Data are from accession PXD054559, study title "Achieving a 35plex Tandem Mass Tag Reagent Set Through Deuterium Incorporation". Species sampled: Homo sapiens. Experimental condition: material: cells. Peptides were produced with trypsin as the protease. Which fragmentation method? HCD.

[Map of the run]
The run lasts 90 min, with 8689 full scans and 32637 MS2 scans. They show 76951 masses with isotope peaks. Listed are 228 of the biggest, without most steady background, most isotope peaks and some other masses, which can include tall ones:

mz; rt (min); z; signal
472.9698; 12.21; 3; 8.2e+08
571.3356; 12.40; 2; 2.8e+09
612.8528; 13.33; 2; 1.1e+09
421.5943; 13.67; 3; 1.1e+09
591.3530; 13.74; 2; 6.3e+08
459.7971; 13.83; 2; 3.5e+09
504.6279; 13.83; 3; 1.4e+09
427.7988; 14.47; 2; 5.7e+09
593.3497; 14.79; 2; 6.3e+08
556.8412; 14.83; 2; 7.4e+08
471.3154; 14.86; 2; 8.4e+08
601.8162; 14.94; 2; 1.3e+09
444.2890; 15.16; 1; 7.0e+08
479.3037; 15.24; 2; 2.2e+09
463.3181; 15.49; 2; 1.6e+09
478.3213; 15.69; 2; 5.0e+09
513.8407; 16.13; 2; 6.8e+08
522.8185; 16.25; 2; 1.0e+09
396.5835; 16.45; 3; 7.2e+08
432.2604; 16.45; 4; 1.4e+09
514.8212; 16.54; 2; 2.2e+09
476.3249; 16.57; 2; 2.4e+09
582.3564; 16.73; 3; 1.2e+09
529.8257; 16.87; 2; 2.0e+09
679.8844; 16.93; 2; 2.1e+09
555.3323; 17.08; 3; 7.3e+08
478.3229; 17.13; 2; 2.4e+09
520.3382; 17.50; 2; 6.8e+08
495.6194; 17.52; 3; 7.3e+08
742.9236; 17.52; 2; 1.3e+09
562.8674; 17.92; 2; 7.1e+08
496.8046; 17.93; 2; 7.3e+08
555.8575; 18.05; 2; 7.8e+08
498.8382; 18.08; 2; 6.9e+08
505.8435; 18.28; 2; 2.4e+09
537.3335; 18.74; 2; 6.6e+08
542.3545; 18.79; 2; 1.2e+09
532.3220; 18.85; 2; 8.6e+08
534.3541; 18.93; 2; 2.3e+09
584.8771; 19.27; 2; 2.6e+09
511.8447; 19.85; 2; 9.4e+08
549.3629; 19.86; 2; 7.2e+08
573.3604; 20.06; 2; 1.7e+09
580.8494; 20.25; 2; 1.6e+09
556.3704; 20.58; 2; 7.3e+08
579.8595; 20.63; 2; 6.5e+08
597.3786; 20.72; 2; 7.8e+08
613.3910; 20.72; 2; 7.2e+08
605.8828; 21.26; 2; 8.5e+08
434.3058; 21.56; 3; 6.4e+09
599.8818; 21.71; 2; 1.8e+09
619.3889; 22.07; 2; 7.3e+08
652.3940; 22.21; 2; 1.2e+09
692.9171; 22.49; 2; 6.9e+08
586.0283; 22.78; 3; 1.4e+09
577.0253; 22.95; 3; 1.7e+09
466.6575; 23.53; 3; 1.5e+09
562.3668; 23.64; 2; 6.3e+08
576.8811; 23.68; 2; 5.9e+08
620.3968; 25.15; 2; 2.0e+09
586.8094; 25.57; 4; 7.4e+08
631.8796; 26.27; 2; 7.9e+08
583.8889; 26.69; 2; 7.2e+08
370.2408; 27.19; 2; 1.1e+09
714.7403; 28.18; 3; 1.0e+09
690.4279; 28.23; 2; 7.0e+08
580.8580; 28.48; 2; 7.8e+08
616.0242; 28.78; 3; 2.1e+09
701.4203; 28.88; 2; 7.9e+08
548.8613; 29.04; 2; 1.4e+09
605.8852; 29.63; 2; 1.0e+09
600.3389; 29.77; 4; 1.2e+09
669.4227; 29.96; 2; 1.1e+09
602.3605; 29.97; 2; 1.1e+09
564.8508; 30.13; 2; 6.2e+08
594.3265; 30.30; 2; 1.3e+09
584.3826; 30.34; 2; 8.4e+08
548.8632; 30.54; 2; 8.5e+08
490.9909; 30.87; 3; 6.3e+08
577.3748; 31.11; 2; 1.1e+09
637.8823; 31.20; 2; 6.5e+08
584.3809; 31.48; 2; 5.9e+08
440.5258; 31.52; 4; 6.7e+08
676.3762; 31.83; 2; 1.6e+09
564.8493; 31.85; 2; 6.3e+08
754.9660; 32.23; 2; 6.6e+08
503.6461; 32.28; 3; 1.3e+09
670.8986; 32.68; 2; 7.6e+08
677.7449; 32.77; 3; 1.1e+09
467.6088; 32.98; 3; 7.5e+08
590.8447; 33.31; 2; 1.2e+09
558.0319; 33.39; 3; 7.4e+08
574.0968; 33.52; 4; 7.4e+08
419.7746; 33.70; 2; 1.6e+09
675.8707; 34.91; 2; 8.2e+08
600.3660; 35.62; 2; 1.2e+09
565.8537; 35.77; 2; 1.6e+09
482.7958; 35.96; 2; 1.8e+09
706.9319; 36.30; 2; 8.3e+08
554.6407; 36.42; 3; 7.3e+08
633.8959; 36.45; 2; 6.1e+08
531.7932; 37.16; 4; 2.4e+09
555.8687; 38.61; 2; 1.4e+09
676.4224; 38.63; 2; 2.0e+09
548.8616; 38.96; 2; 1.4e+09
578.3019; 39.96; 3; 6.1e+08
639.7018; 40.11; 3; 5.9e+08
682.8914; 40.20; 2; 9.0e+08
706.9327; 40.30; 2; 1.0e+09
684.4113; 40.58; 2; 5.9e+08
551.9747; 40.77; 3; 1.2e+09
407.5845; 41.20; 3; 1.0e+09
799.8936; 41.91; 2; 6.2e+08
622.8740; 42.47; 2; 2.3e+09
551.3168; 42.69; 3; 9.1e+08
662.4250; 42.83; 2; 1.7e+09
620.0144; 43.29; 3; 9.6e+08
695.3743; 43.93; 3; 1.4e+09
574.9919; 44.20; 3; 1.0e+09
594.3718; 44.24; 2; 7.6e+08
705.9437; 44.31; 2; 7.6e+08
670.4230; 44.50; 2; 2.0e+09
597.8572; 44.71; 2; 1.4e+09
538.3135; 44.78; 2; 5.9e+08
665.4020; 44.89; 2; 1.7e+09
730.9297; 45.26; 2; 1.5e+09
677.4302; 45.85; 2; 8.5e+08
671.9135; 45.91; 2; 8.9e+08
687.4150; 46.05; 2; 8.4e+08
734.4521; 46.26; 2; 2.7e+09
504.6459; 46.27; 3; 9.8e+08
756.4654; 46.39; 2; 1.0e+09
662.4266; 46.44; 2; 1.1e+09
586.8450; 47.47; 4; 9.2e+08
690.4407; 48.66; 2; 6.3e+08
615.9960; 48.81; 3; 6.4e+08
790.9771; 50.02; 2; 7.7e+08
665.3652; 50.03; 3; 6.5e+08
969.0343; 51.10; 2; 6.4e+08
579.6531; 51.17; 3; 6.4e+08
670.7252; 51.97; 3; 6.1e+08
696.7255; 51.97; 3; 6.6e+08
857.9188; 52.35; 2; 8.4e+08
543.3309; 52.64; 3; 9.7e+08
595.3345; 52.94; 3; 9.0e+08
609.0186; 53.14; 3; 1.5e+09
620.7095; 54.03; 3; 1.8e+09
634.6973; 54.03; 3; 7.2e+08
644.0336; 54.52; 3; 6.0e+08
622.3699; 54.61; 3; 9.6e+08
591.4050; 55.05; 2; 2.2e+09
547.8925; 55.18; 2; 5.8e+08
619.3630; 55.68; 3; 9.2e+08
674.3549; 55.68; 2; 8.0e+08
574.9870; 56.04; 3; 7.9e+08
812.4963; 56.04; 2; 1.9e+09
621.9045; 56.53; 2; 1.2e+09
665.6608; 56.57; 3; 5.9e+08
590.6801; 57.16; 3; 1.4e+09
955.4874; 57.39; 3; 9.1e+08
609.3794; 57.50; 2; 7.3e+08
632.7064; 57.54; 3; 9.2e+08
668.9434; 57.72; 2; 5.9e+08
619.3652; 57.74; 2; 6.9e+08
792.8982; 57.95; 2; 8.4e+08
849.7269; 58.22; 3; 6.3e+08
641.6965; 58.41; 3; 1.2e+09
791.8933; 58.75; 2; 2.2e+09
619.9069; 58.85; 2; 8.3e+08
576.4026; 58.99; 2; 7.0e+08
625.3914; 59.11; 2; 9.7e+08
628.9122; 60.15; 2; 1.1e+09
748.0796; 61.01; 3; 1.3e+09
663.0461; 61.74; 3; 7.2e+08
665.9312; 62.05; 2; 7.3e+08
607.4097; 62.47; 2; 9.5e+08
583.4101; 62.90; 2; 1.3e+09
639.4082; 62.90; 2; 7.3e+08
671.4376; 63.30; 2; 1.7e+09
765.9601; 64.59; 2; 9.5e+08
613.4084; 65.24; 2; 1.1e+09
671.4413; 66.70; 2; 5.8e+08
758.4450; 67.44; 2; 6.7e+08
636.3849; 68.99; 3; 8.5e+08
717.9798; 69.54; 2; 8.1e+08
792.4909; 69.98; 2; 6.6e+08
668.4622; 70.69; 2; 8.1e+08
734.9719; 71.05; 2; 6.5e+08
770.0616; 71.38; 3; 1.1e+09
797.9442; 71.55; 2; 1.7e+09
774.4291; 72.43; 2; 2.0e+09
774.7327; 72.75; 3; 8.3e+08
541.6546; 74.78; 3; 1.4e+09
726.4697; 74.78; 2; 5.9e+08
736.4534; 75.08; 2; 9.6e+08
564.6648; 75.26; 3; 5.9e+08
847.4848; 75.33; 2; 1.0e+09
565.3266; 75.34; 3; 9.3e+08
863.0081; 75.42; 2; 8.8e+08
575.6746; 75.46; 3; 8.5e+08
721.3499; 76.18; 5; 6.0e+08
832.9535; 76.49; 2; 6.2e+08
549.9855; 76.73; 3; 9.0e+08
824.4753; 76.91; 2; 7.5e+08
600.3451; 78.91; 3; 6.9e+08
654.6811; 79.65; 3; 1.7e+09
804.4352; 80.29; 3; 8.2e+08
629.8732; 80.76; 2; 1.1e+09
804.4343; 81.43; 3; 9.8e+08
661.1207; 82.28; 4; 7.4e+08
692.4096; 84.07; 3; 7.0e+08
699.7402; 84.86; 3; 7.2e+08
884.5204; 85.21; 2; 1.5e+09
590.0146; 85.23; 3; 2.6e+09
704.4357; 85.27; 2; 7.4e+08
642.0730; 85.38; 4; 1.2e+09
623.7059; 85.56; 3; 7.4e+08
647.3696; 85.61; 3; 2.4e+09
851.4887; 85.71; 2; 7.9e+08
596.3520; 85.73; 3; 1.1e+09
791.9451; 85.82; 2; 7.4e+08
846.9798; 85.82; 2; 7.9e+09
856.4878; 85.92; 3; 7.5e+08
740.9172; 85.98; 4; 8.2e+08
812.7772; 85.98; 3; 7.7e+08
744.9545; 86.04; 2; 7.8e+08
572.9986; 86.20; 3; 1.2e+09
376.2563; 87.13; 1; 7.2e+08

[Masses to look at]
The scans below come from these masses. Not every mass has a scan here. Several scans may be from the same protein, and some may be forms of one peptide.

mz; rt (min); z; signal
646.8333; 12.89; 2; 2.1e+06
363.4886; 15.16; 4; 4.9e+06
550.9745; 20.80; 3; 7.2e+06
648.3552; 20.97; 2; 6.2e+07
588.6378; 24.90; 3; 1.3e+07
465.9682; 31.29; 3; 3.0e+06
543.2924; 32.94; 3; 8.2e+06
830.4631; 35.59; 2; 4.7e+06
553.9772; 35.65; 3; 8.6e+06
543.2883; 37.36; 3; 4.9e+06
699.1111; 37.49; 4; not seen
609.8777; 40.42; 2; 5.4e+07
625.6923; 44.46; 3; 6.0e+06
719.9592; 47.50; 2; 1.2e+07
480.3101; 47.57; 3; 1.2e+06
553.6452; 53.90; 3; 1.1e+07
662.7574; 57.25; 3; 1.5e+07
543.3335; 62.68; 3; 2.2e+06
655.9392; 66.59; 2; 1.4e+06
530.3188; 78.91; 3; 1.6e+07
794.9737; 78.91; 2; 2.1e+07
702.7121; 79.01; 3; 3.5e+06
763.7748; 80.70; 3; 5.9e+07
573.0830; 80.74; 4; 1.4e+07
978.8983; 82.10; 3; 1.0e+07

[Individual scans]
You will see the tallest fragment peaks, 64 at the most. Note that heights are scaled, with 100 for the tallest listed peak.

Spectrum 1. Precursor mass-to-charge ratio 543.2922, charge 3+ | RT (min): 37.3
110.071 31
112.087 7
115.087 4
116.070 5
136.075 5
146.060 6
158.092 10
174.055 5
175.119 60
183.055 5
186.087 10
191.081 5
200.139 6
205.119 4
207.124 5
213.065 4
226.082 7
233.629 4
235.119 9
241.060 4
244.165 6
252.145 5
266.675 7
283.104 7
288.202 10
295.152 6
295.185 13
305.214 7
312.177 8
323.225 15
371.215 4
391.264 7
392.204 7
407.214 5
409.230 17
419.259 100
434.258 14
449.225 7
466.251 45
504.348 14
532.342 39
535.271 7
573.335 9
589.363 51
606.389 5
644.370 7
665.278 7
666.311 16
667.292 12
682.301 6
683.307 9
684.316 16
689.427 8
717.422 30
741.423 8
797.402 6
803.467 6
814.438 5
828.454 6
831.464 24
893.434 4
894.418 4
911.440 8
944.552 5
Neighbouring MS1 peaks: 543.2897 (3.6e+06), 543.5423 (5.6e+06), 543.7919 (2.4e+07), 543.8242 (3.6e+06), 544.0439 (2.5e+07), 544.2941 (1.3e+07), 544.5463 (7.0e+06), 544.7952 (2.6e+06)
Matched peaks:
y1+ +R: 175.119
y2+ +H: 312.177
y3+ +P: 409.230
y3++: 205.119
y4+ +G: 466.251
y4++: 233.629
y5+ +W[Dioxidation]: 684.316
y6+ +L: 797.402
y7+ +N: 911.440
b1+ +[TMTpro]-N: 419.259
b2+ +L: 532.342
b3+ +G: 589.363
b4+ +Q: 717.422
b5+ +N: 831.464
b6+ +L: 944.552
y1-NH3+: 158.092
y2-NH3+: 295.152
y3-NH3+: 392.204
y4-NH3+: 449.225
y5-NH3+: 667.292
y7-NH3+: 894.418
b5-NH3+: 814.438
a1+: 391.264
a2+: 504.348
a4+: 689.427
a5+: 803.467
int(GQ): 186.087
int(PH-CO): 207.124
int(PH): 235.119
Imm-H: 110.071
Imm-R-NH3: 112.087
intact tag: 305.214
Leading candidate: [TMTpro]-NLGQNLW[Dioxidation]GPHR - good, 90%

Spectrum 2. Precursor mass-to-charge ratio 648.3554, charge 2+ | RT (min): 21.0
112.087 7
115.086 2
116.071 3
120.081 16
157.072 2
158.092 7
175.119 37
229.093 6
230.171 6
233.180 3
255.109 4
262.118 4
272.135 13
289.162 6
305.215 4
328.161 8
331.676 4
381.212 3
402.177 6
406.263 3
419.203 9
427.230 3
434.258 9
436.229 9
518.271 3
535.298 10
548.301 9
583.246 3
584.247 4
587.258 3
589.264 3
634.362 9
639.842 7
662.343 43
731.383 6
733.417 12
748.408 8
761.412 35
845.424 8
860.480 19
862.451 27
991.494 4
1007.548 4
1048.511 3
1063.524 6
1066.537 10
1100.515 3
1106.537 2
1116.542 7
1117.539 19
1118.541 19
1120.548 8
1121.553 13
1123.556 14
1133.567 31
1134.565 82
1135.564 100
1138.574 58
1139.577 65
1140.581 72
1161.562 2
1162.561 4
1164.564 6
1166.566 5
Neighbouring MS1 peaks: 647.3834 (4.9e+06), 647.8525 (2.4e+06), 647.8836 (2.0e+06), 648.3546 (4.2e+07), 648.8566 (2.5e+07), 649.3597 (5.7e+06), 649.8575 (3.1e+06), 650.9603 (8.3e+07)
Matched peaks:
y1+ +R: 175.119
y2+ +N: 289.162
y3+ +F: 436.229
y4+ +V: 535.298
y5+ +V: 634.362
y6+ +N: 748.408
y7+ +N: 862.451
b1+ +[TMTpro]-E: 434.258
b2+ +N: 548.301
b3+ +N: 662.343
b4+ +V: 761.412
b5+ +V: 860.480
b6+ +F: 1007.548
y1-NH3+: 158.092
y2-NH3+: 272.135
y3-NH3+: 419.203
y4-NH3+: 518.271
y6-NH3+: 731.383
y7-NH3+: 845.424
a1+: 406.263
a4+: 733.417
precursor-NH3++: 639.842
int(NNV): 328.161
int(NNVV): 427.230
Imm-R-NH3: 112.087
Imm-F: 120.081
intact tag: 305.215
Leading candidate: [TMTpro]-ENNVVFNR - firm, 99%

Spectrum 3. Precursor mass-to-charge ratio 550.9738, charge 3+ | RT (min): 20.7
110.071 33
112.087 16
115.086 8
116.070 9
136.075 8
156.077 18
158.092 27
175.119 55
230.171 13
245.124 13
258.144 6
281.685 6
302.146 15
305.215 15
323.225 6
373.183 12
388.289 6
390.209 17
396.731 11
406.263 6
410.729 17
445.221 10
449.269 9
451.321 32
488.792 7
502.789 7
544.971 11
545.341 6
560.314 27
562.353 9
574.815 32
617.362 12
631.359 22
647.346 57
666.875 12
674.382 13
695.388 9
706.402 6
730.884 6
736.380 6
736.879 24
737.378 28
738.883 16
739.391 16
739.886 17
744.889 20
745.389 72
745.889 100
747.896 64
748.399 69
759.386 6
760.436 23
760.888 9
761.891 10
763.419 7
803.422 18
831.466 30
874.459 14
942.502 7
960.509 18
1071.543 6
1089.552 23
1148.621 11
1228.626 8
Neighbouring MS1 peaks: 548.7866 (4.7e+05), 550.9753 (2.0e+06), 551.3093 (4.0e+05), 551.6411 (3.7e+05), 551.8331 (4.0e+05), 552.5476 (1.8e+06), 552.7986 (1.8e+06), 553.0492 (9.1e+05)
Matched peaks:
y1+ +R: 175.119
y4+ +AGS: 390.209
y6+ +GL: 560.314
y7+ +S: 647.346
y8+ +L: 760.436
y9+ +A: 831.466
y10+ +E: 960.509
y11+ +E: 1089.552
b1+ +[TMTpro]-T: 406.263
b2++ +R: 281.685
b4++ +EE: 410.729
b6++ +AL: 502.789
b8+ +SG: 1148.621
b8++: 574.815
b9++ +L: 631.359
b10++ +A: 666.875
b11++ +G: 695.388
y1-NH3+: 158.092
y2-NH3+: 245.124
y3-NH3+: 302.146
y4-NH3+: 373.183
y10-H2O+: 942.502
y11-H2O+: 1071.543
y12-NH3+: 1228.626
b2-NH3+: 545.341
b3-NH3+: 674.382
b4-NH3+: 803.422
b5-NH3+: 874.459
precursor-H2O+++: 544.971
int(LSG): 258.144
Imm-R-NH3: 112.087
intact tag: 305.215
Leading candidate: [TMTpro]-TREEALSGLAGSR - firm, 99%

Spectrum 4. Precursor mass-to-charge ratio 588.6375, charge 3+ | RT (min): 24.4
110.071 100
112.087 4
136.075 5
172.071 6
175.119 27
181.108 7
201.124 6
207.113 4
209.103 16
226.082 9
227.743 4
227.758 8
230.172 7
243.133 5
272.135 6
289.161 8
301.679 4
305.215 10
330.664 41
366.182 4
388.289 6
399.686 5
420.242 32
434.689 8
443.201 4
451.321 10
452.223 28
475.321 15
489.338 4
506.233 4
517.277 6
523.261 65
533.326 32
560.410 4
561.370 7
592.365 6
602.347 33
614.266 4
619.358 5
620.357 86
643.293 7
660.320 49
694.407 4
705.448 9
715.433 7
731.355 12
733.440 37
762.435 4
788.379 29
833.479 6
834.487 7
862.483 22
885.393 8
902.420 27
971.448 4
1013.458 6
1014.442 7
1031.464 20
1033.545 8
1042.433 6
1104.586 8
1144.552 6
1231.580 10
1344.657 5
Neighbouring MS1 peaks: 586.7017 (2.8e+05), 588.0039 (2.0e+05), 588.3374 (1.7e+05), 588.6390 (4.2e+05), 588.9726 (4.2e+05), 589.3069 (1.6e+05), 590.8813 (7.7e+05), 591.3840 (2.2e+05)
Matched peaks:
y1+ +R: 175.119
y2+ +N: 289.161
y3+ +Y: 452.223
y4+ +A: 523.261
y5+ +H: 660.320
y5++: 330.664
y6+ +A: 731.355
y6++: 366.182
y7+ +G: 788.379
y8+ +N: 902.420
y9+ +E: 1031.464
y10+ +L: 1144.552
y11+ +S: 1231.580
y12+ +L: 1344.657
b1+ +[TMTpro]-D: 420.242
b2+ +L: 533.326
b3+ +S: 620.357
b4+ +L: 733.440
b5+ +E: 862.483
b7+ +NG: 1033.545
b8+ +A: 1104.586
y2-NH3+: 272.135
y4-NH3+: 506.233
y5-NH3+: 643.293
y8-NH3+: 885.393
y8-NH3++: 443.201
y9-H2O+: 1013.458
y9-NH3+: 1014.442
b3-H2O+: 602.347
b4-H2O+: 715.433
a3+: 592.365
a4+: 705.448
a5+: 834.487
int(NG): 172.071
int(AH-CO): 181.108
int(LS): 201.124
int(AH): 209.103
int(LE): 243.133
Imm-H: 110.071
Imm-R-NH3: 112.087
Imm-Y: 136.075
intact tag: 305.215
Leading candidate: [TMTpro]-DLSLENGAHAYNR - firm, 99%

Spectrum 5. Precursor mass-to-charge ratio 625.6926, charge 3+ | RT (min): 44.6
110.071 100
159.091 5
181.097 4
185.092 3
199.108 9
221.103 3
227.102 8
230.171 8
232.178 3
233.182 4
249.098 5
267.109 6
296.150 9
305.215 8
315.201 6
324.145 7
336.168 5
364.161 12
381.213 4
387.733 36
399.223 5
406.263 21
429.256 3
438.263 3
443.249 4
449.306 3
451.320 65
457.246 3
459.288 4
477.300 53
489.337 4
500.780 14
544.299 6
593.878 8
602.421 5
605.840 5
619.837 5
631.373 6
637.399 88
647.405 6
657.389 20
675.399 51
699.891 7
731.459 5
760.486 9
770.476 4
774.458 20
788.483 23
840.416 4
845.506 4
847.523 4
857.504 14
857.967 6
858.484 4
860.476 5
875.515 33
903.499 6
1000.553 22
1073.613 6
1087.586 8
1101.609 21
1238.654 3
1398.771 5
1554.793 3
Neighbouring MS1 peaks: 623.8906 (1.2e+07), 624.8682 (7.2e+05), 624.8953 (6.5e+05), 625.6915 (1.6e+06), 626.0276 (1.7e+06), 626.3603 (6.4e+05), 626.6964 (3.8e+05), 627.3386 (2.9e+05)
Matched peaks:
y1+ +K[TMTpro]: 451.320
y2+ +W: 637.399
y3+ +H: 774.458
y3++: 387.733
y4+ +E: 903.499
y5+ +P: 1000.553
y5++: 500.780
y6+ +S: 1087.586
y6++: 544.299
y9+ +PTL: 1398.771
y9++: 699.891
b1+ +[TMTpro]-T: 406.263
b2+ +A: 477.300
b4+ +PT: 675.399
b5+ +L: 788.483
b6+ +S: 875.515
b8+ +PE: 1101.609
b9++ +H: 619.837
y4-H2O++: 443.249
b2-H2O+: 459.288
b4-H2O+: 657.389
b5-H2O+: 770.476
b6-H2O+: 857.504
a2+: 449.306
a4+: 647.405
a5+: 760.486
a6+: 847.523
a8+: 1073.613
int(PT-H2O): 181.097
int(SP): 185.092
int(PT): 199.108
int(PE): 227.102
int(EH-H2O): 249.098
int(EH): 267.109
int(HW-CO): 296.150
int(HW): 324.145
int(PEH): 364.161
int(PTLS): 399.223
Imm-H: 110.071
Imm-W: 159.091
intact tag: 305.215
Leading candidate: [TMTpro]-TAPTLSPEHWK[TMTpro] - firm, 99%

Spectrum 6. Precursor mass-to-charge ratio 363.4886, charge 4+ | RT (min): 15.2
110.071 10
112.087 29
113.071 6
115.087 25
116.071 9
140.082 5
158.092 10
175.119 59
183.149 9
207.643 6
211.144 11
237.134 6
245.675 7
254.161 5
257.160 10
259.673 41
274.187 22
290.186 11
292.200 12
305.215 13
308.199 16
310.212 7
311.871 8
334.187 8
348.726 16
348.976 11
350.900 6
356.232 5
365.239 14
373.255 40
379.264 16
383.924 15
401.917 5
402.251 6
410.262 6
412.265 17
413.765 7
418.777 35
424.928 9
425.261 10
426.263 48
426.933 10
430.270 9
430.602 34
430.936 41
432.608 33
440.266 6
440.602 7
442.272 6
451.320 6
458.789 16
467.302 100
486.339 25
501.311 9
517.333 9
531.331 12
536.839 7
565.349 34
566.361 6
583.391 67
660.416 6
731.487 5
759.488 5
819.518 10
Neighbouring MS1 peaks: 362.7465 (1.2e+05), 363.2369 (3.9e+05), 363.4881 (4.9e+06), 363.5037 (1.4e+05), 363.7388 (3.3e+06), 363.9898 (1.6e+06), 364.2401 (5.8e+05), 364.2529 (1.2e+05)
Matched peaks:
y1+ +R: 175.119
y2+ +V: 274.187
y3+ +V: 373.255
y4+ +L: 486.339
y5+ +P: 583.391
y5++: 292.200
y7++ +PR: 418.777
y8++ +P: 467.302
y8+++: 311.871
b2++ +[TMTpro]-GR: 259.673
b3++ +P: 308.199
b5+++ +PR: 290.186
y1-NH3+: 158.092
y2-NH3+: 257.160
y3-NH3+: 356.232
y5-NH3+: 566.361
y7-NH3+: 819.518
y7-NH3++: 410.262
y8-NH3++: 458.789
y9-NH3++: 536.839
b2-NH3+: 501.311
b5-NH3++: 426.263
b7-NH3++: 531.331
int(PL-CO): 183.149
int(PL): 211.144
int(RP): 254.161
int(PLV): 310.212
int(PPRPLV): 660.416
Imm-R-NH3: 112.087
intact tag: 305.215
Leading candidate: [TMTpro]-GRPPRPLVVR - firm, 99%

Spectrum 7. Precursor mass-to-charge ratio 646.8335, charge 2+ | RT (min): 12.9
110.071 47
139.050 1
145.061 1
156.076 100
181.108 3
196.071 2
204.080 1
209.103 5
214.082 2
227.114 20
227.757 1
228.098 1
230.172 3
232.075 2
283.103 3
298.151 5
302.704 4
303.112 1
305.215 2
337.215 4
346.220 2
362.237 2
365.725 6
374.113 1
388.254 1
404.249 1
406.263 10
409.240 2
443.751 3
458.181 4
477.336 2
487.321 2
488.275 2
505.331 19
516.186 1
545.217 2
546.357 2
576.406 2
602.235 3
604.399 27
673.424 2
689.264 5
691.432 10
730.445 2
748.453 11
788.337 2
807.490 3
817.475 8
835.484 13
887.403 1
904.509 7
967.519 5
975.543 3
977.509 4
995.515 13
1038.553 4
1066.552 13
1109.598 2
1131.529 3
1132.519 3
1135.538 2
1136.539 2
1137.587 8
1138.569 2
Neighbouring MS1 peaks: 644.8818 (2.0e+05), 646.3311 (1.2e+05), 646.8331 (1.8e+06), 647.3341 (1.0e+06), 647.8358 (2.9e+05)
Matched peaks:
y1+ +H: 156.076
y2+ +A: 227.114
y3+ +A: 298.151
y4+ +C[Carbamidomethyl]: 458.181
y5+ +S: 545.217
y6+ +G: 602.235
y7+ +S: 689.264
y8+ +V: 788.337
y9+ +V: 887.403
b1+ +[TMTpro]-T: 406.263
b2+ +V: 505.331
b3+ +V: 604.399
b4+ +S: 691.432
b5+ +G: 748.453
b6+ +S: 835.484
b7+ +C[Carbamidomethyl]: 995.515
b8+ +A: 1066.552
b9+ +A: 1137.587
y2-H2O+: 209.103
b2-H2O+: 487.321
b4-H2O+: 673.424
b5-H2O+: 730.445
b6-H2O+: 817.475
b7-H2O+: 977.509
a2+: 477.336
a3+: 576.406
a6+: 807.490
a7+: 967.519
a8+: 1038.553
a9+: 1109.598
int(SG): 145.061
int(C[Carbamidomethyl]A-CO): 204.080
int(C[Carbamidomethyl]A): 232.075
int(C[Carbamidomethyl]AA): 303.112
Imm-H: 110.071
intact tag: 305.215
Leading candidate: [TMTpro]-TVVSGSC[Carbamidomethyl]AAH - firm, 99%

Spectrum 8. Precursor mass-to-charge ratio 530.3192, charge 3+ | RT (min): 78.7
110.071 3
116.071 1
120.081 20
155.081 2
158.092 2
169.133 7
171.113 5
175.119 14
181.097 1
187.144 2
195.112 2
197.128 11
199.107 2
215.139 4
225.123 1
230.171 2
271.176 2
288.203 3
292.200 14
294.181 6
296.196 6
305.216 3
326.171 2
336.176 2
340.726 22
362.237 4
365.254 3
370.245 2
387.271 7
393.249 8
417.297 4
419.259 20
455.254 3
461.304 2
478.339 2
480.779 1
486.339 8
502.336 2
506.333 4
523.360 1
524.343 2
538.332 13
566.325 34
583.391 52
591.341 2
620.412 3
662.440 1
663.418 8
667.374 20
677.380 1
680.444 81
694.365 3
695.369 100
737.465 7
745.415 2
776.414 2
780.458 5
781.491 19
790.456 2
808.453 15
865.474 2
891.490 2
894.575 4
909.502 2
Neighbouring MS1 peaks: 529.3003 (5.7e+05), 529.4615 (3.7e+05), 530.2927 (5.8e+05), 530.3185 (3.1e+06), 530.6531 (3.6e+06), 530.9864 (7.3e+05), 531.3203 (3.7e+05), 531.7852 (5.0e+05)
Matched peaks:
y1+ +R: 175.119
y2+ +L: 288.203
y3+ +V: 387.271
y4+ +V: 486.339
y5+ +P: 583.391
y5++: 292.200
y6+ +P: 680.444
y6++: 340.726
y7+ +T: 781.491
y8+ +I: 894.575
b1+ +[TMTpro]-G: 362.237
b2+ +G: 419.259
b3+ +F: 566.325
b4+ +E: 695.369
b5+ +I: 808.453
b6+ +T: 909.502
y1-NH3+: 158.092
y2-NH3+: 271.176
y3-NH3+: 370.245
y6-NH3+: 663.418
b6-H2O+: 891.490
a3+: 538.332
a4+: 667.374
a5+: 780.458
int(PV-CO): 169.133
int(TP-CO): 171.113
int(TP-H2O): 181.097
int(IT-CO): 187.144
int(PP): 195.112
int(PV): 197.128
int(TP): 199.107
int(IT): 215.139
int(PPV): 294.181
int(PVV): 296.196
int(PPVV): 393.249
int(PPVVL): 506.333
Imm-F: 120.081
intact tag: 305.216
Leading candidate: [TMTpro]-GGFEITPPVVLR - firm, 99%

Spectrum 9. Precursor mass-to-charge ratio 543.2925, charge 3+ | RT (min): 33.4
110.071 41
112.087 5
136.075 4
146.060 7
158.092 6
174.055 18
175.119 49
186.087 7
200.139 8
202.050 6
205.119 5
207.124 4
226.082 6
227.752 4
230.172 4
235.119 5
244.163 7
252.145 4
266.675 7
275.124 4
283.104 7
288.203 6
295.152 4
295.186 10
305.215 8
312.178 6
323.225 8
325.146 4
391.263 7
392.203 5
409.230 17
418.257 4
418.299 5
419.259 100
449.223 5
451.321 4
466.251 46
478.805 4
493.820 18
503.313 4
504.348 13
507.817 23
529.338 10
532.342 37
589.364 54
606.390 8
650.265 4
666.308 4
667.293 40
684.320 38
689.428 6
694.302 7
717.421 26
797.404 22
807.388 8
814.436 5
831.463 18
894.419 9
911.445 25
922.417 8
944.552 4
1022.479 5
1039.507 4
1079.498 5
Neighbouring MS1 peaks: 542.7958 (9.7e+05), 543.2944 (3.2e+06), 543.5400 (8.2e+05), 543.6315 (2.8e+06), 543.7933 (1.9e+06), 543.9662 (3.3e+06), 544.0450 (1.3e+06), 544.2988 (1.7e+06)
The same precursor as scan 1, but 4 min earlier. The peaks in common include that scan's y1+, y2+, y3+, y3++, y4+, y5+, y6+ and y7+.
Matched peaks:
y1+ +R: 175.119
y2+ +H: 312.178
y3+ +P: 409.230
y3++: 205.119
y4+ +G: 466.251
y5+ +W[Dioxidation]: 684.320
y6+ +L: 797.404
y7+ +N: 911.445
y8+ +Q: 1039.507
b1+ +[TMTpro]-N: 419.259
b2+ +L: 532.342
b3+ +G: 589.364
b4+ +Q: 717.421
b5+ +N: 831.463
b6+ +L: 944.552
y1-NH3+: 158.092
y2-NH3+: 295.152
y3-NH3+: 392.203
y4-NH3+: 449.223
y5-NH3+: 667.293
y7-NH3+: 894.419
y8-NH3+: 1022.479
y9-NH3+: 1079.498
b5-NH3+: 814.436
a1+: 391.263
a2+: 504.348
a4+: 689.428
int(GQ): 186.087
int(PH-CO): 207.124
int(PH): 235.119
Imm-H: 110.071
Imm-R-NH3: 112.087
intact tag: 305.215
Leading candidate: [TMTpro]-NLGQNLW[Dioxidation]GPHR - good, 90%

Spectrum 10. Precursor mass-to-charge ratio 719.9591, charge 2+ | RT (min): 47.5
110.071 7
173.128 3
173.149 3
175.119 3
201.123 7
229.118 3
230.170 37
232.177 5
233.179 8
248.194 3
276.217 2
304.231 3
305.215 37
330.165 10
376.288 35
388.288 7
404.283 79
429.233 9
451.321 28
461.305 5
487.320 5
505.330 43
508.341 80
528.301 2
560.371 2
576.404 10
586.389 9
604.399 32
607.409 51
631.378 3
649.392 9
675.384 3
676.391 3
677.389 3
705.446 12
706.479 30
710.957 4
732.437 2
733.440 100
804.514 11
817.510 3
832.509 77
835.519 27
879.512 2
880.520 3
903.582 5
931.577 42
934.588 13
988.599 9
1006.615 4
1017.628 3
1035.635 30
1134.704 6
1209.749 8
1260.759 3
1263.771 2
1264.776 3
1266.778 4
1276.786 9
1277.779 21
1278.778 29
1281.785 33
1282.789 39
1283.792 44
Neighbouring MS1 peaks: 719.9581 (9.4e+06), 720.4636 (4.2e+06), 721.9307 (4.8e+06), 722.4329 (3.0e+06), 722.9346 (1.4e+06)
Matched peaks:
y1+ +K[TMTpro]: 451.321
y2+ +G: 508.341
y3+ +V: 607.409
y4+ +V: 706.479
y5+ +E: 835.519
y6+ +V: 934.588
y7+ +T: 1035.635
b1+ +[TMTpro]-V: 404.283
b2+ +T: 505.330
b3+ +V: 604.399
b4+ +E: 733.440
b5+ +V: 832.509
b6+ +V: 931.577
b7+ +G: 988.599
y5-H2O+: 817.510
y7-H2O+: 1017.628
b2-H2O+: 487.320
b3-H2O+: 586.389
a1+: 376.288
a3+: 576.404
a4+: 705.446
a5+: 804.514
a6+: 903.582
precursor-H2O++: 710.957
int(TV-CO): 173.128
int(TV): 201.123
int(VE): 229.118
int(TVE): 330.165
int(TVEV): 429.233
intact tag: 305.215
Leading candidate: [TMTpro]-VTVEVVGK[TMTpro] - firm, 99%

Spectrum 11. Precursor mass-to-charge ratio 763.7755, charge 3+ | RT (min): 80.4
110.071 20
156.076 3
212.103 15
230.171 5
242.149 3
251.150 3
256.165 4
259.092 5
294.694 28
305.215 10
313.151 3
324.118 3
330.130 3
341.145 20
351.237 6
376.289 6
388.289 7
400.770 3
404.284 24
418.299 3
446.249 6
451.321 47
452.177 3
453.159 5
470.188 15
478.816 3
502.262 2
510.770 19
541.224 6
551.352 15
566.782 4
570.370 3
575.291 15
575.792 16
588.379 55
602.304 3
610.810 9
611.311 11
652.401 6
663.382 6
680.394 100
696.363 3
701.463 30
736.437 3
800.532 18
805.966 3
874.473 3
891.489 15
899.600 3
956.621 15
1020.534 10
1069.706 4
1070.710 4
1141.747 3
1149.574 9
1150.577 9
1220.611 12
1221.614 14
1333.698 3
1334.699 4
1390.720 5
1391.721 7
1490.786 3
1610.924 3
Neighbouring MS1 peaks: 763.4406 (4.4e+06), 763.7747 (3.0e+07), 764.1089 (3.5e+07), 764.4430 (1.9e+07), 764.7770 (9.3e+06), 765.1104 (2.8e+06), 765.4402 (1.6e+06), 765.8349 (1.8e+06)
Matched peaks:
y1+ +K[TMTpro]: 451.321
y2+ +H: 588.379
y2++: 294.694
y3+ +L: 701.463
y3++: 351.237
y4+ +V: 800.532
y4++: 400.770
y5+ +V: 899.600
y6+ +G: 956.621
y6++: 478.816
y7+ +L: 1069.706
b1+ +[TMTpro]-V: 404.284
b2+ +F: 551.352
b3+ +E: 680.394
b5+ +PN: 891.489
b6+ +E: 1020.534
b7+ +E: 1149.574
b8+ +A: 1220.611
b9+ +L: 1333.698
b10+ +G: 1390.720
y2-H2O+: 570.370
a1+: 376.289
a3+: 652.401
int(PN): 212.103
int(ALG): 242.149
int(LH): 251.150
int(GVV): 256.165
int(EE): 259.092
int(EEA): 330.130
int(EPN): 341.145
int(EPNE): 470.188
int(PNEEA): 541.224
Imm-H: 110.071
intact tag: 305.215
y7+ M+1: 1070.710
b7+ M+1: 1150.577
b8+ M+1: 1221.614
b9+ M+1: 1334.699
b10+ M+1: 1391.721
Leading candidate: [TMTpro]-VFEPNEEALGVVLHK[TMTpro] - firm, 99%

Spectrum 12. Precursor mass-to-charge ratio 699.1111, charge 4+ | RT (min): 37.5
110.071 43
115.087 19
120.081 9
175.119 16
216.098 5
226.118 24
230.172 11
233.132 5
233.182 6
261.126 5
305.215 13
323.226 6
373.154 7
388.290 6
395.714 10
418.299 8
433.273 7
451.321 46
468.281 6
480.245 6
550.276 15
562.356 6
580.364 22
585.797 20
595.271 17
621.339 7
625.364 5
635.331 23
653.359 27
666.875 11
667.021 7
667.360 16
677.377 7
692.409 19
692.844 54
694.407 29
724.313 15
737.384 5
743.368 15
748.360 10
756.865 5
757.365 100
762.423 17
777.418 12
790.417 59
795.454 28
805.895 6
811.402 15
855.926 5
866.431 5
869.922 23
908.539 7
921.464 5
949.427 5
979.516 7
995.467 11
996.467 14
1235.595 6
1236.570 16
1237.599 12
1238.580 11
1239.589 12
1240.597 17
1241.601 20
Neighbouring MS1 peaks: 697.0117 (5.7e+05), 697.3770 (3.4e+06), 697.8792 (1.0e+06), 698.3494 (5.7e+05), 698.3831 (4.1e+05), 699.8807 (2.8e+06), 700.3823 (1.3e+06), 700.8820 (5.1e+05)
Matched peaks:
y1+ +K[TMTpro]: 451.321
y2+ +E: 580.364
y3+ +N: 694.407
y4+ +T: 795.454
y5+ +L: 908.539
b1+ +[TMTpro]-Y: 468.281
b3+ +GQ: 653.359
b4+ +H: 790.417
b4++: 395.714
b7++ +PPD: 550.276
b8++ +A: 585.797
b9++ +V: 635.331
b10++ +D: 692.844
b11++ +E: 757.365
b12++ +P: 805.895
b13++ +Q: 869.922
y2-H2O+: 562.356
y3-NH3+: 677.377
b11-H2O++: 748.360
a3+: 625.364
a4+: 762.423
int(TN): 216.098
int(PQ): 226.118
int(M[Oxidation]L-CO): 233.132
int(M[Oxidation]L): 261.126
int(PQM[Oxidation]): 373.154
int(PPDAV): 480.245
int(PPDAVD): 595.271
Imm-H: 110.071
intact tag: 305.215
Leading candidate: [TMTpro]-YGQHPPDAVDEPQM[Oxidation]LTNEK[TMTpro] - good, 90%

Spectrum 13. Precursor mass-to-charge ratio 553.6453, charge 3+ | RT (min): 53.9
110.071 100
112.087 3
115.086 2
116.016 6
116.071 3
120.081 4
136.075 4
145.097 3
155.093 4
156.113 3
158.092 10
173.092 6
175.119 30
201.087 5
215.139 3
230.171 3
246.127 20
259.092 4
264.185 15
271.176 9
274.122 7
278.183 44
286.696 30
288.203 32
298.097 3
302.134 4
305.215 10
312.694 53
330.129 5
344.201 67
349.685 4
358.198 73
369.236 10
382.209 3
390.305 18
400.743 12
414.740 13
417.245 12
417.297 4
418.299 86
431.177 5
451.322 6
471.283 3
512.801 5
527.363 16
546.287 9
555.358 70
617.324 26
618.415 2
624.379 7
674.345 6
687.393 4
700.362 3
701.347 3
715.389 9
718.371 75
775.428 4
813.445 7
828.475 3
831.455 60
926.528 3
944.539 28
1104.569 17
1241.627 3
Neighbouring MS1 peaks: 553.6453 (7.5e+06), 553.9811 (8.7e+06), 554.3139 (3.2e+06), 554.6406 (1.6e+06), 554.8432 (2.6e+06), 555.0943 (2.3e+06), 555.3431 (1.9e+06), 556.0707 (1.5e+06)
Matched peaks:
y1+ +R: 175.119
y2+ +L: 288.203
y3+ +E: 417.245
y4+ +E: 546.287
y5+ +A: 617.324
y6+ +T: 718.371
y7+ +L: 831.455
y8+ +L: 944.539
y9+ +C[Carbamidomethyl]: 1104.569
y10+ +H: 1241.627
b1+ +[TMTpro]-L: 418.299
b2+ +H: 555.358
b2++: 278.183
b3+ +C[Carbamidomethyl]: 715.389
b3++: 358.198
b4+ +L: 828.475
b4++: 414.740
b5++ +L: 471.283
y1-NH3+: 158.092
y2-NH3+: 271.176
y6-H2O+: 700.362
y6-NH3+: 701.347
y7-H2O+: 813.445
y8-H2O+: 926.528
b6-H2O++: 512.801
a1+: 390.305
a2+: 527.363
a3+: 687.393
int(TA-CO): 145.097
int(TA): 173.092
int(AE): 201.087
int(LT): 215.139
int(C[Carbamidomethyl]L-CO): 246.127
int(EE): 259.092
int(C[Carbamidomethyl]L): 274.122
int(HC[Carbamidomethyl]): 298.097
int(TAE): 302.134
int(AEE): 330.129
int(TAEE): 431.177
Imm-H: 110.071
Imm-R-NH3: 112.087
intact tag: 305.215
Leading candidate: [TMTpro]-LHC[Carbamidomethyl]LLTAEELR - firm, 99%

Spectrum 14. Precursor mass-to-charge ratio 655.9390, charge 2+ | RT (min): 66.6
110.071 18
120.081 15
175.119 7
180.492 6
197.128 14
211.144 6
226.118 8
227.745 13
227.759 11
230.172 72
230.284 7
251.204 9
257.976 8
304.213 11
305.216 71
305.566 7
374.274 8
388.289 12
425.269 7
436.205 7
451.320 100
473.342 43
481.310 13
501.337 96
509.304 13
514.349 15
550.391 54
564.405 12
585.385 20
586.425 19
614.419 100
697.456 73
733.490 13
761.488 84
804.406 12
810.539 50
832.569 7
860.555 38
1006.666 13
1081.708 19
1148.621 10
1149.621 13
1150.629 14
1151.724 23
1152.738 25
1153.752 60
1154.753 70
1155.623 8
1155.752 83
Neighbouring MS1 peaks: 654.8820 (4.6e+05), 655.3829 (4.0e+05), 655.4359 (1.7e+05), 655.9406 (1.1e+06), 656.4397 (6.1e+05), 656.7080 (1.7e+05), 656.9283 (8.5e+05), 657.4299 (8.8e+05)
Matched peaks: none made
Leading candidate: not identified

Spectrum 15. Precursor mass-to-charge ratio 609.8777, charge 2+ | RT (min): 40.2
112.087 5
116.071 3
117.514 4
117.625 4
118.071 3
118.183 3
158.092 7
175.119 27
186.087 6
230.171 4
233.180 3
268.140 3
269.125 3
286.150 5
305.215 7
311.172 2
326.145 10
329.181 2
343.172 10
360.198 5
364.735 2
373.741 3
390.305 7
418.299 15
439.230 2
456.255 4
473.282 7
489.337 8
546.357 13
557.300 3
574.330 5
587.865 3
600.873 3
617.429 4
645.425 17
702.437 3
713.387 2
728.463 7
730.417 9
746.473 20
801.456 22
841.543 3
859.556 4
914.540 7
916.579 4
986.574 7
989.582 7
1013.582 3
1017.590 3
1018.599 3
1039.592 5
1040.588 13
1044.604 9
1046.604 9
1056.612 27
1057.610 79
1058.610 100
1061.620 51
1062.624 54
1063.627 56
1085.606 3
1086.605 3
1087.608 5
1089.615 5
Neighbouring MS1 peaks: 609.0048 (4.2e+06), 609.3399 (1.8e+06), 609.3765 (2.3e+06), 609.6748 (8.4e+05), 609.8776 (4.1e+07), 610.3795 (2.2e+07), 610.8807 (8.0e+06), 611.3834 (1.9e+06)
Matched peaks:
y1+ +R: 175.119
y3+ +GQ: 360.198
y4+ +L: 473.282
y5+ +T: 574.330
y7+ +GV: 730.417
y8+ +A: 801.456
b1+ +[TMTpro]-L: 418.299
b2+ +A: 489.337
b3+ +G: 546.357
b4+ +V: 645.425
b5+ +T: 746.473
b6+ +L: 859.556
b7+ +G: 916.579
y1-NH3+: 158.092
y2-NH3+: 286.150
y3-NH3+: 343.172
y4-NH3+: 456.255
y5-NH3+: 557.300
y7-NH3+: 713.387
b5-H2O+: 728.463
b6-H2O+: 841.543
a1+: 390.305
a4+: 617.429
precursor-H2O++: 600.873
int(AGVT): 329.181
Imm-R-NH3: 112.087
intact tag: 305.215
Leading candidate: [TMTpro]-LAGVTLGQR - firm, 99%

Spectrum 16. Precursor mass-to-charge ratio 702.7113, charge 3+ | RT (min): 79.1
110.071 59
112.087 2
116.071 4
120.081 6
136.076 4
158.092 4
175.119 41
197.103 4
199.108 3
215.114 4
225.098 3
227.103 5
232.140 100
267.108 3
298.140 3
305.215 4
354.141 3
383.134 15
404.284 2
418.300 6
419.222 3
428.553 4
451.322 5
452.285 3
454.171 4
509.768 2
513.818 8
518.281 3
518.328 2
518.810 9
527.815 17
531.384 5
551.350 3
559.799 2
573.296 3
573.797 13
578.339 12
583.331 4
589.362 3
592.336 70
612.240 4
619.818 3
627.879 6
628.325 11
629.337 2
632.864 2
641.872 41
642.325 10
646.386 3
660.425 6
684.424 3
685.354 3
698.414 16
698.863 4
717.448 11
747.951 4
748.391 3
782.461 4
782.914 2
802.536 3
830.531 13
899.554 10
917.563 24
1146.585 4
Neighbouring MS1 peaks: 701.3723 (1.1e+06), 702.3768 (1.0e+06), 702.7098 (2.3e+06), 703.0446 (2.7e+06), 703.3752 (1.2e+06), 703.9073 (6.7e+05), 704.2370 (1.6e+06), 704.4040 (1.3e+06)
Matched peaks:
y1+ +R: 175.119
y2+ +G: 232.140
y3+ +C[Trioxidation]: 383.134
y4+ +A: 454.171
y6+ +SA: 612.240
b1+ +[TMTpro]-L: 418.300
b2+ +I: 531.384
b3+ +E: 660.425
b4+ +G: 717.448
b5+ +L: 830.531
b6+ +S: 917.563
b7++ +H: 527.815
b8++ +E: 592.336
b9++ +V: 641.872
b10++ +I: 698.414
b11++ +V: 747.951
y1-NH3+: 158.092
y2-NH3+: 215.114
b6-H2O+: 899.554
b7-H2O++: 518.810
b8-H2O++: 583.331
b9-H2O++: 632.864
b12-H2O++: 782.461
a5+: 802.536
int(SH-CO): 197.103
int(SH): 225.098
int(HE): 267.108
int(SHE): 354.141
Imm-H: 110.071
Imm-R-NH3: 112.087
intact tag: 305.215
Leading candidate: [TMTpro]-LIEGLSHEVIVSAAC[Trioxidation]GR - good, 90%

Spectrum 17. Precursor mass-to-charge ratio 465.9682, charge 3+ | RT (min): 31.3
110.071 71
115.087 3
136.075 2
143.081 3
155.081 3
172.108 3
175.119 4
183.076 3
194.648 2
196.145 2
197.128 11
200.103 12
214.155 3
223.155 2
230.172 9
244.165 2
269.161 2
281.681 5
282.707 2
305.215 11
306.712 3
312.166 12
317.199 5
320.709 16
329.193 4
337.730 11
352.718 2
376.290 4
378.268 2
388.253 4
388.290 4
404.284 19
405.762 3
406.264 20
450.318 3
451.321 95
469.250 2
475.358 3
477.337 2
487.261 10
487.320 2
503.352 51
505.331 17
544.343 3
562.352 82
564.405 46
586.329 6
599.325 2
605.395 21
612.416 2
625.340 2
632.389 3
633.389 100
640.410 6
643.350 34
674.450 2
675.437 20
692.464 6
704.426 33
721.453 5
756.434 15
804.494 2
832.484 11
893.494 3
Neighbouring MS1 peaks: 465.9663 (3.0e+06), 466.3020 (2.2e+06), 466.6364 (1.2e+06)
Matched peaks:
y1+ +K[TMTpro]: 451.321
y2+ +L: 564.405
y2++: 282.707
y3+ +Q: 692.464
b1+ +[TMTpro]-T: 406.264
b2+ +V: 505.331
b3+ +G: 562.352
b4+ +A: 633.389
b5+ +A: 704.426
b6+ +Q: 832.484
y3-H2O+: 674.450
y3-NH3+: 675.437
b2-H2O+: 487.320
b3-H2O+: 544.343
a1+: 378.268
a2+: 477.337
a4+: 605.395
a6+: 804.494
int(AA-CO): 115.087
int(AA): 143.081
int(AQ-CO): 172.108
int(AQ): 200.103
intact tag: 305.215
Leading candidate: [TMTpro]-TVGAAQLK[TMTpro] - good, 90%
Looks chimeric with: [TMTpro]-VVHLGVGTPGR (3+), giving y1+ 175.119, y3+ 329.193, y5+ 487.261, b2+ 503.352, y6+ 586.329, b3+ 640.410, y7+ 643.350, y8+ 756.434, y9+ 893.494

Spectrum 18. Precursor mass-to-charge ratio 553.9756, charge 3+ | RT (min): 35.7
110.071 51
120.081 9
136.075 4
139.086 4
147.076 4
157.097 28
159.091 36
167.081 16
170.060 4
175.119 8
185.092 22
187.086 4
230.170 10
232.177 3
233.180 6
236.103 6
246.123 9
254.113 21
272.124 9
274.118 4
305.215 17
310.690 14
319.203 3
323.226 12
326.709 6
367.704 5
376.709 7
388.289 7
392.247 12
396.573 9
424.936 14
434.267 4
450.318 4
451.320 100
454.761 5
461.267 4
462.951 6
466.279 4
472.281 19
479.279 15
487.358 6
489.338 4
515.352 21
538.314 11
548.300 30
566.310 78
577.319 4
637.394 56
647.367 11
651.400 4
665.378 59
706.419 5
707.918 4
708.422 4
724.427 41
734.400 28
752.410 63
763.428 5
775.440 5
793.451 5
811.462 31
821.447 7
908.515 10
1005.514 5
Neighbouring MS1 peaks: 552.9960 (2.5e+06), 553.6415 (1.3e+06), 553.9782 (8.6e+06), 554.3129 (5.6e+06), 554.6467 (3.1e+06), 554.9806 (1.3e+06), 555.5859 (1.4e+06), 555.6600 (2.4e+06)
Matched peaks:
y1+ +K[TMTpro]: 451.320
y2+ +W: 637.394
y2++: 319.203
y3+ +S: 724.427
y4+ +S: 811.462
y5+ +P: 908.515
y5++: 454.761
b1+ +[TMTpro]-S: 392.247
b2+ +S: 479.279
b3+ +S: 566.310
b4+ +V: 665.378
b5+ +S: 752.410
y2-NH3++: 310.690
y3-H2O+: 706.419
y4-H2O+: 793.451
b2-H2O+: 461.267
b4-H2O+: 647.367
b5-H2O+: 734.400
b8-H2O+: 1005.514
a3+: 538.314
precursor-NH3+++: 548.300
int(SP-CO): 157.097
int(SP-H2O): 167.081
int(SP): 185.092
int(SW-CO): 246.123
int(SPS-H2O): 254.113
int(SPS): 272.124
int(SW): 274.118
Imm-W: 159.091
intact tag: 305.215
Leading candidate: [TMTpro]-SSSVSPSSWK[TMTpro] - good, 90%

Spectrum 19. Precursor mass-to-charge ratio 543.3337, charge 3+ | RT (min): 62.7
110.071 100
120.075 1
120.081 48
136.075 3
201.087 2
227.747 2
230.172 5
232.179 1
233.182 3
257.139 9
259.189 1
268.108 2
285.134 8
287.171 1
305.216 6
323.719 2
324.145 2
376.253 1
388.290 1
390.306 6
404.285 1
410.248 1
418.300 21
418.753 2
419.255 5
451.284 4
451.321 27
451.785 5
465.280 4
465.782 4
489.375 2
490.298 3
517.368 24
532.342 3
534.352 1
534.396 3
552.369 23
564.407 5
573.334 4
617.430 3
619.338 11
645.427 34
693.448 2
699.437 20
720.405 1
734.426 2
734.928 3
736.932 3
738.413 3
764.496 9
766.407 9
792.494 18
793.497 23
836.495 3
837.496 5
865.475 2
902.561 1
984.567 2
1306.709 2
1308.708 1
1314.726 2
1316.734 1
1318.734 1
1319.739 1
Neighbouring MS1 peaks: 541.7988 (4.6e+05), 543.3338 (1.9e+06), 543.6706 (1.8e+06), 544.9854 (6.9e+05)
Matched peaks:
y1+ +K[TMTpro]: 451.321
y2+ +T: 552.369
y3+ +F: 699.437
y4+ +H: 836.495
y4++: 418.753
b1+ +[TMTpro]-L: 418.300
b2+ +V: 517.368
b3+ +Q: 645.427
b4+ +F: 792.494
b5++ +H: 465.280
a1+: 390.306
a2+: 489.375
a3+: 617.430
a4+: 764.496
int(FH-CO): 257.139
int(FH): 285.134
Imm-H: 110.071
Imm-F: 120.081
intact tag: 305.216
b5++ M+1: 465.782
Leading candidate: [TMTpro]-LVQFHFTK[TMTpro] - firm, 99%

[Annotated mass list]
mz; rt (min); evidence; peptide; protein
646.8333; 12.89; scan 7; [TMTpro]-TVVSGSC[Carbamidomethyl]AAH; RCC2
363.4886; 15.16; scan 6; [TMTpro]-GRPPRPLVVR; PTOV1
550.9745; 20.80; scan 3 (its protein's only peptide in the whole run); [TMTpro]-TREEALSGLAGSR; RNF10 (rests on one peptide)
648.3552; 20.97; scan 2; [TMTpro]-ENNVVFNR; TIMM44
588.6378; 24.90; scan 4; [TMTpro]-DLSLENGAHAYNR; DNMT1
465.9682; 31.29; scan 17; [TMTpro]-TVGAAQLK[TMTpro]; -
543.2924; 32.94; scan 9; [TMTpro]-NLGQNLW[Dioxidation]GPHR; RCC2
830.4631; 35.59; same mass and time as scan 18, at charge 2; [TMTpro]-SSSVSPSSWK[TMTpro]; CHAMP1
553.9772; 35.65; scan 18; [TMTpro]-SSSVSPSSWK[TMTpro]; CHAMP1
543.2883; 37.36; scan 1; [TMTpro]-NLGQNLW[Dioxidation]GPHR; RCC2
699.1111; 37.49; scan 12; [TMTpro]-YGQHPPDAVDEPQM[Oxidation]LTNEK[TMTpro]; DNMT1
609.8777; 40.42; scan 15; [TMTpro]-LAGVTLGQR; DNMT1
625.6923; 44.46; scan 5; [TMTpro]-TAPTLSPEHWK[TMTpro]; CHAMP1
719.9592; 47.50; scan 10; [TMTpro]-VTVEVVGK[TMTpro]; DICER1
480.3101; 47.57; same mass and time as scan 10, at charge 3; [TMTpro]-VTVEVVGK[TMTpro]; DICER1
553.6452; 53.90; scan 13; [TMTpro]-LHC[Carbamidomethyl]LLTAEELR; DICER1
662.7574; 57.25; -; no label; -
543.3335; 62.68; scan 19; [TMTpro]-LVQFHFTK[TMTpro]; PTOV1
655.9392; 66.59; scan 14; no label; -
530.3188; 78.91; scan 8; [TMTpro]-GGFEITPPVVLR; NPM1
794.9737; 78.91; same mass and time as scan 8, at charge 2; [TMTpro]-GGFEITPPVVLR; NPM1
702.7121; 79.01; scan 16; [TMTpro]-LIEGLSHEVIVSAAC[Trioxidation]GR; RCC2
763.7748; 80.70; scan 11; [TMTpro]-VFEPNEEALGVVLHK[TMTpro]; TIMM44
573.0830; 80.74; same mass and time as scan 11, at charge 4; [TMTpro]-VFEPNEEALGVVLHK[TMTpro]; TIMM44
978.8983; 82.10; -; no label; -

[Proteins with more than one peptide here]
- Scans 1, 7, 9 and 16: 3 peptides of Protein RCC2 (RCC2, Q9P258). These scans cover residues 131-141, 152-161 and 195-211 of its 522 residues.
- Scans 2 and 11: 2 peptides of Mitochondrial import inner membrane translocase subunit TIM44 (TIMM44, O43615). These scans cover residues 223-237 and 250-257 of its 452 residues.
- Scans 4, 12 and 15: 3 peptides of DNA (cytosine-5)-methyltransferase 1 (DNMT1, P26358). These scans cover residues 89-101, 367-385 and 587-595 of its 1616 residues.
- Scans 5 and 18: 2 peptides of Chromosome alignment-maintaining phosphoprotein 1 (CHAMP1, Q96JM3). These scans cover residues 372-381 and 400-410 of its 812 residues.
- Scans 6 and 19: 2 peptides of Prostate tumor-overexpressed gene 1 protein (PTOV1, Q86YD1). These scans cover residues 21-30 and 324-331 of its 416 residues.
- Scans 10 and 13: 2 peptides of Endoribonuclease Dicer (DICER1, Q9UPY3). These scans cover residues 1061-1071 and 1880-1887 of its 1922 residues.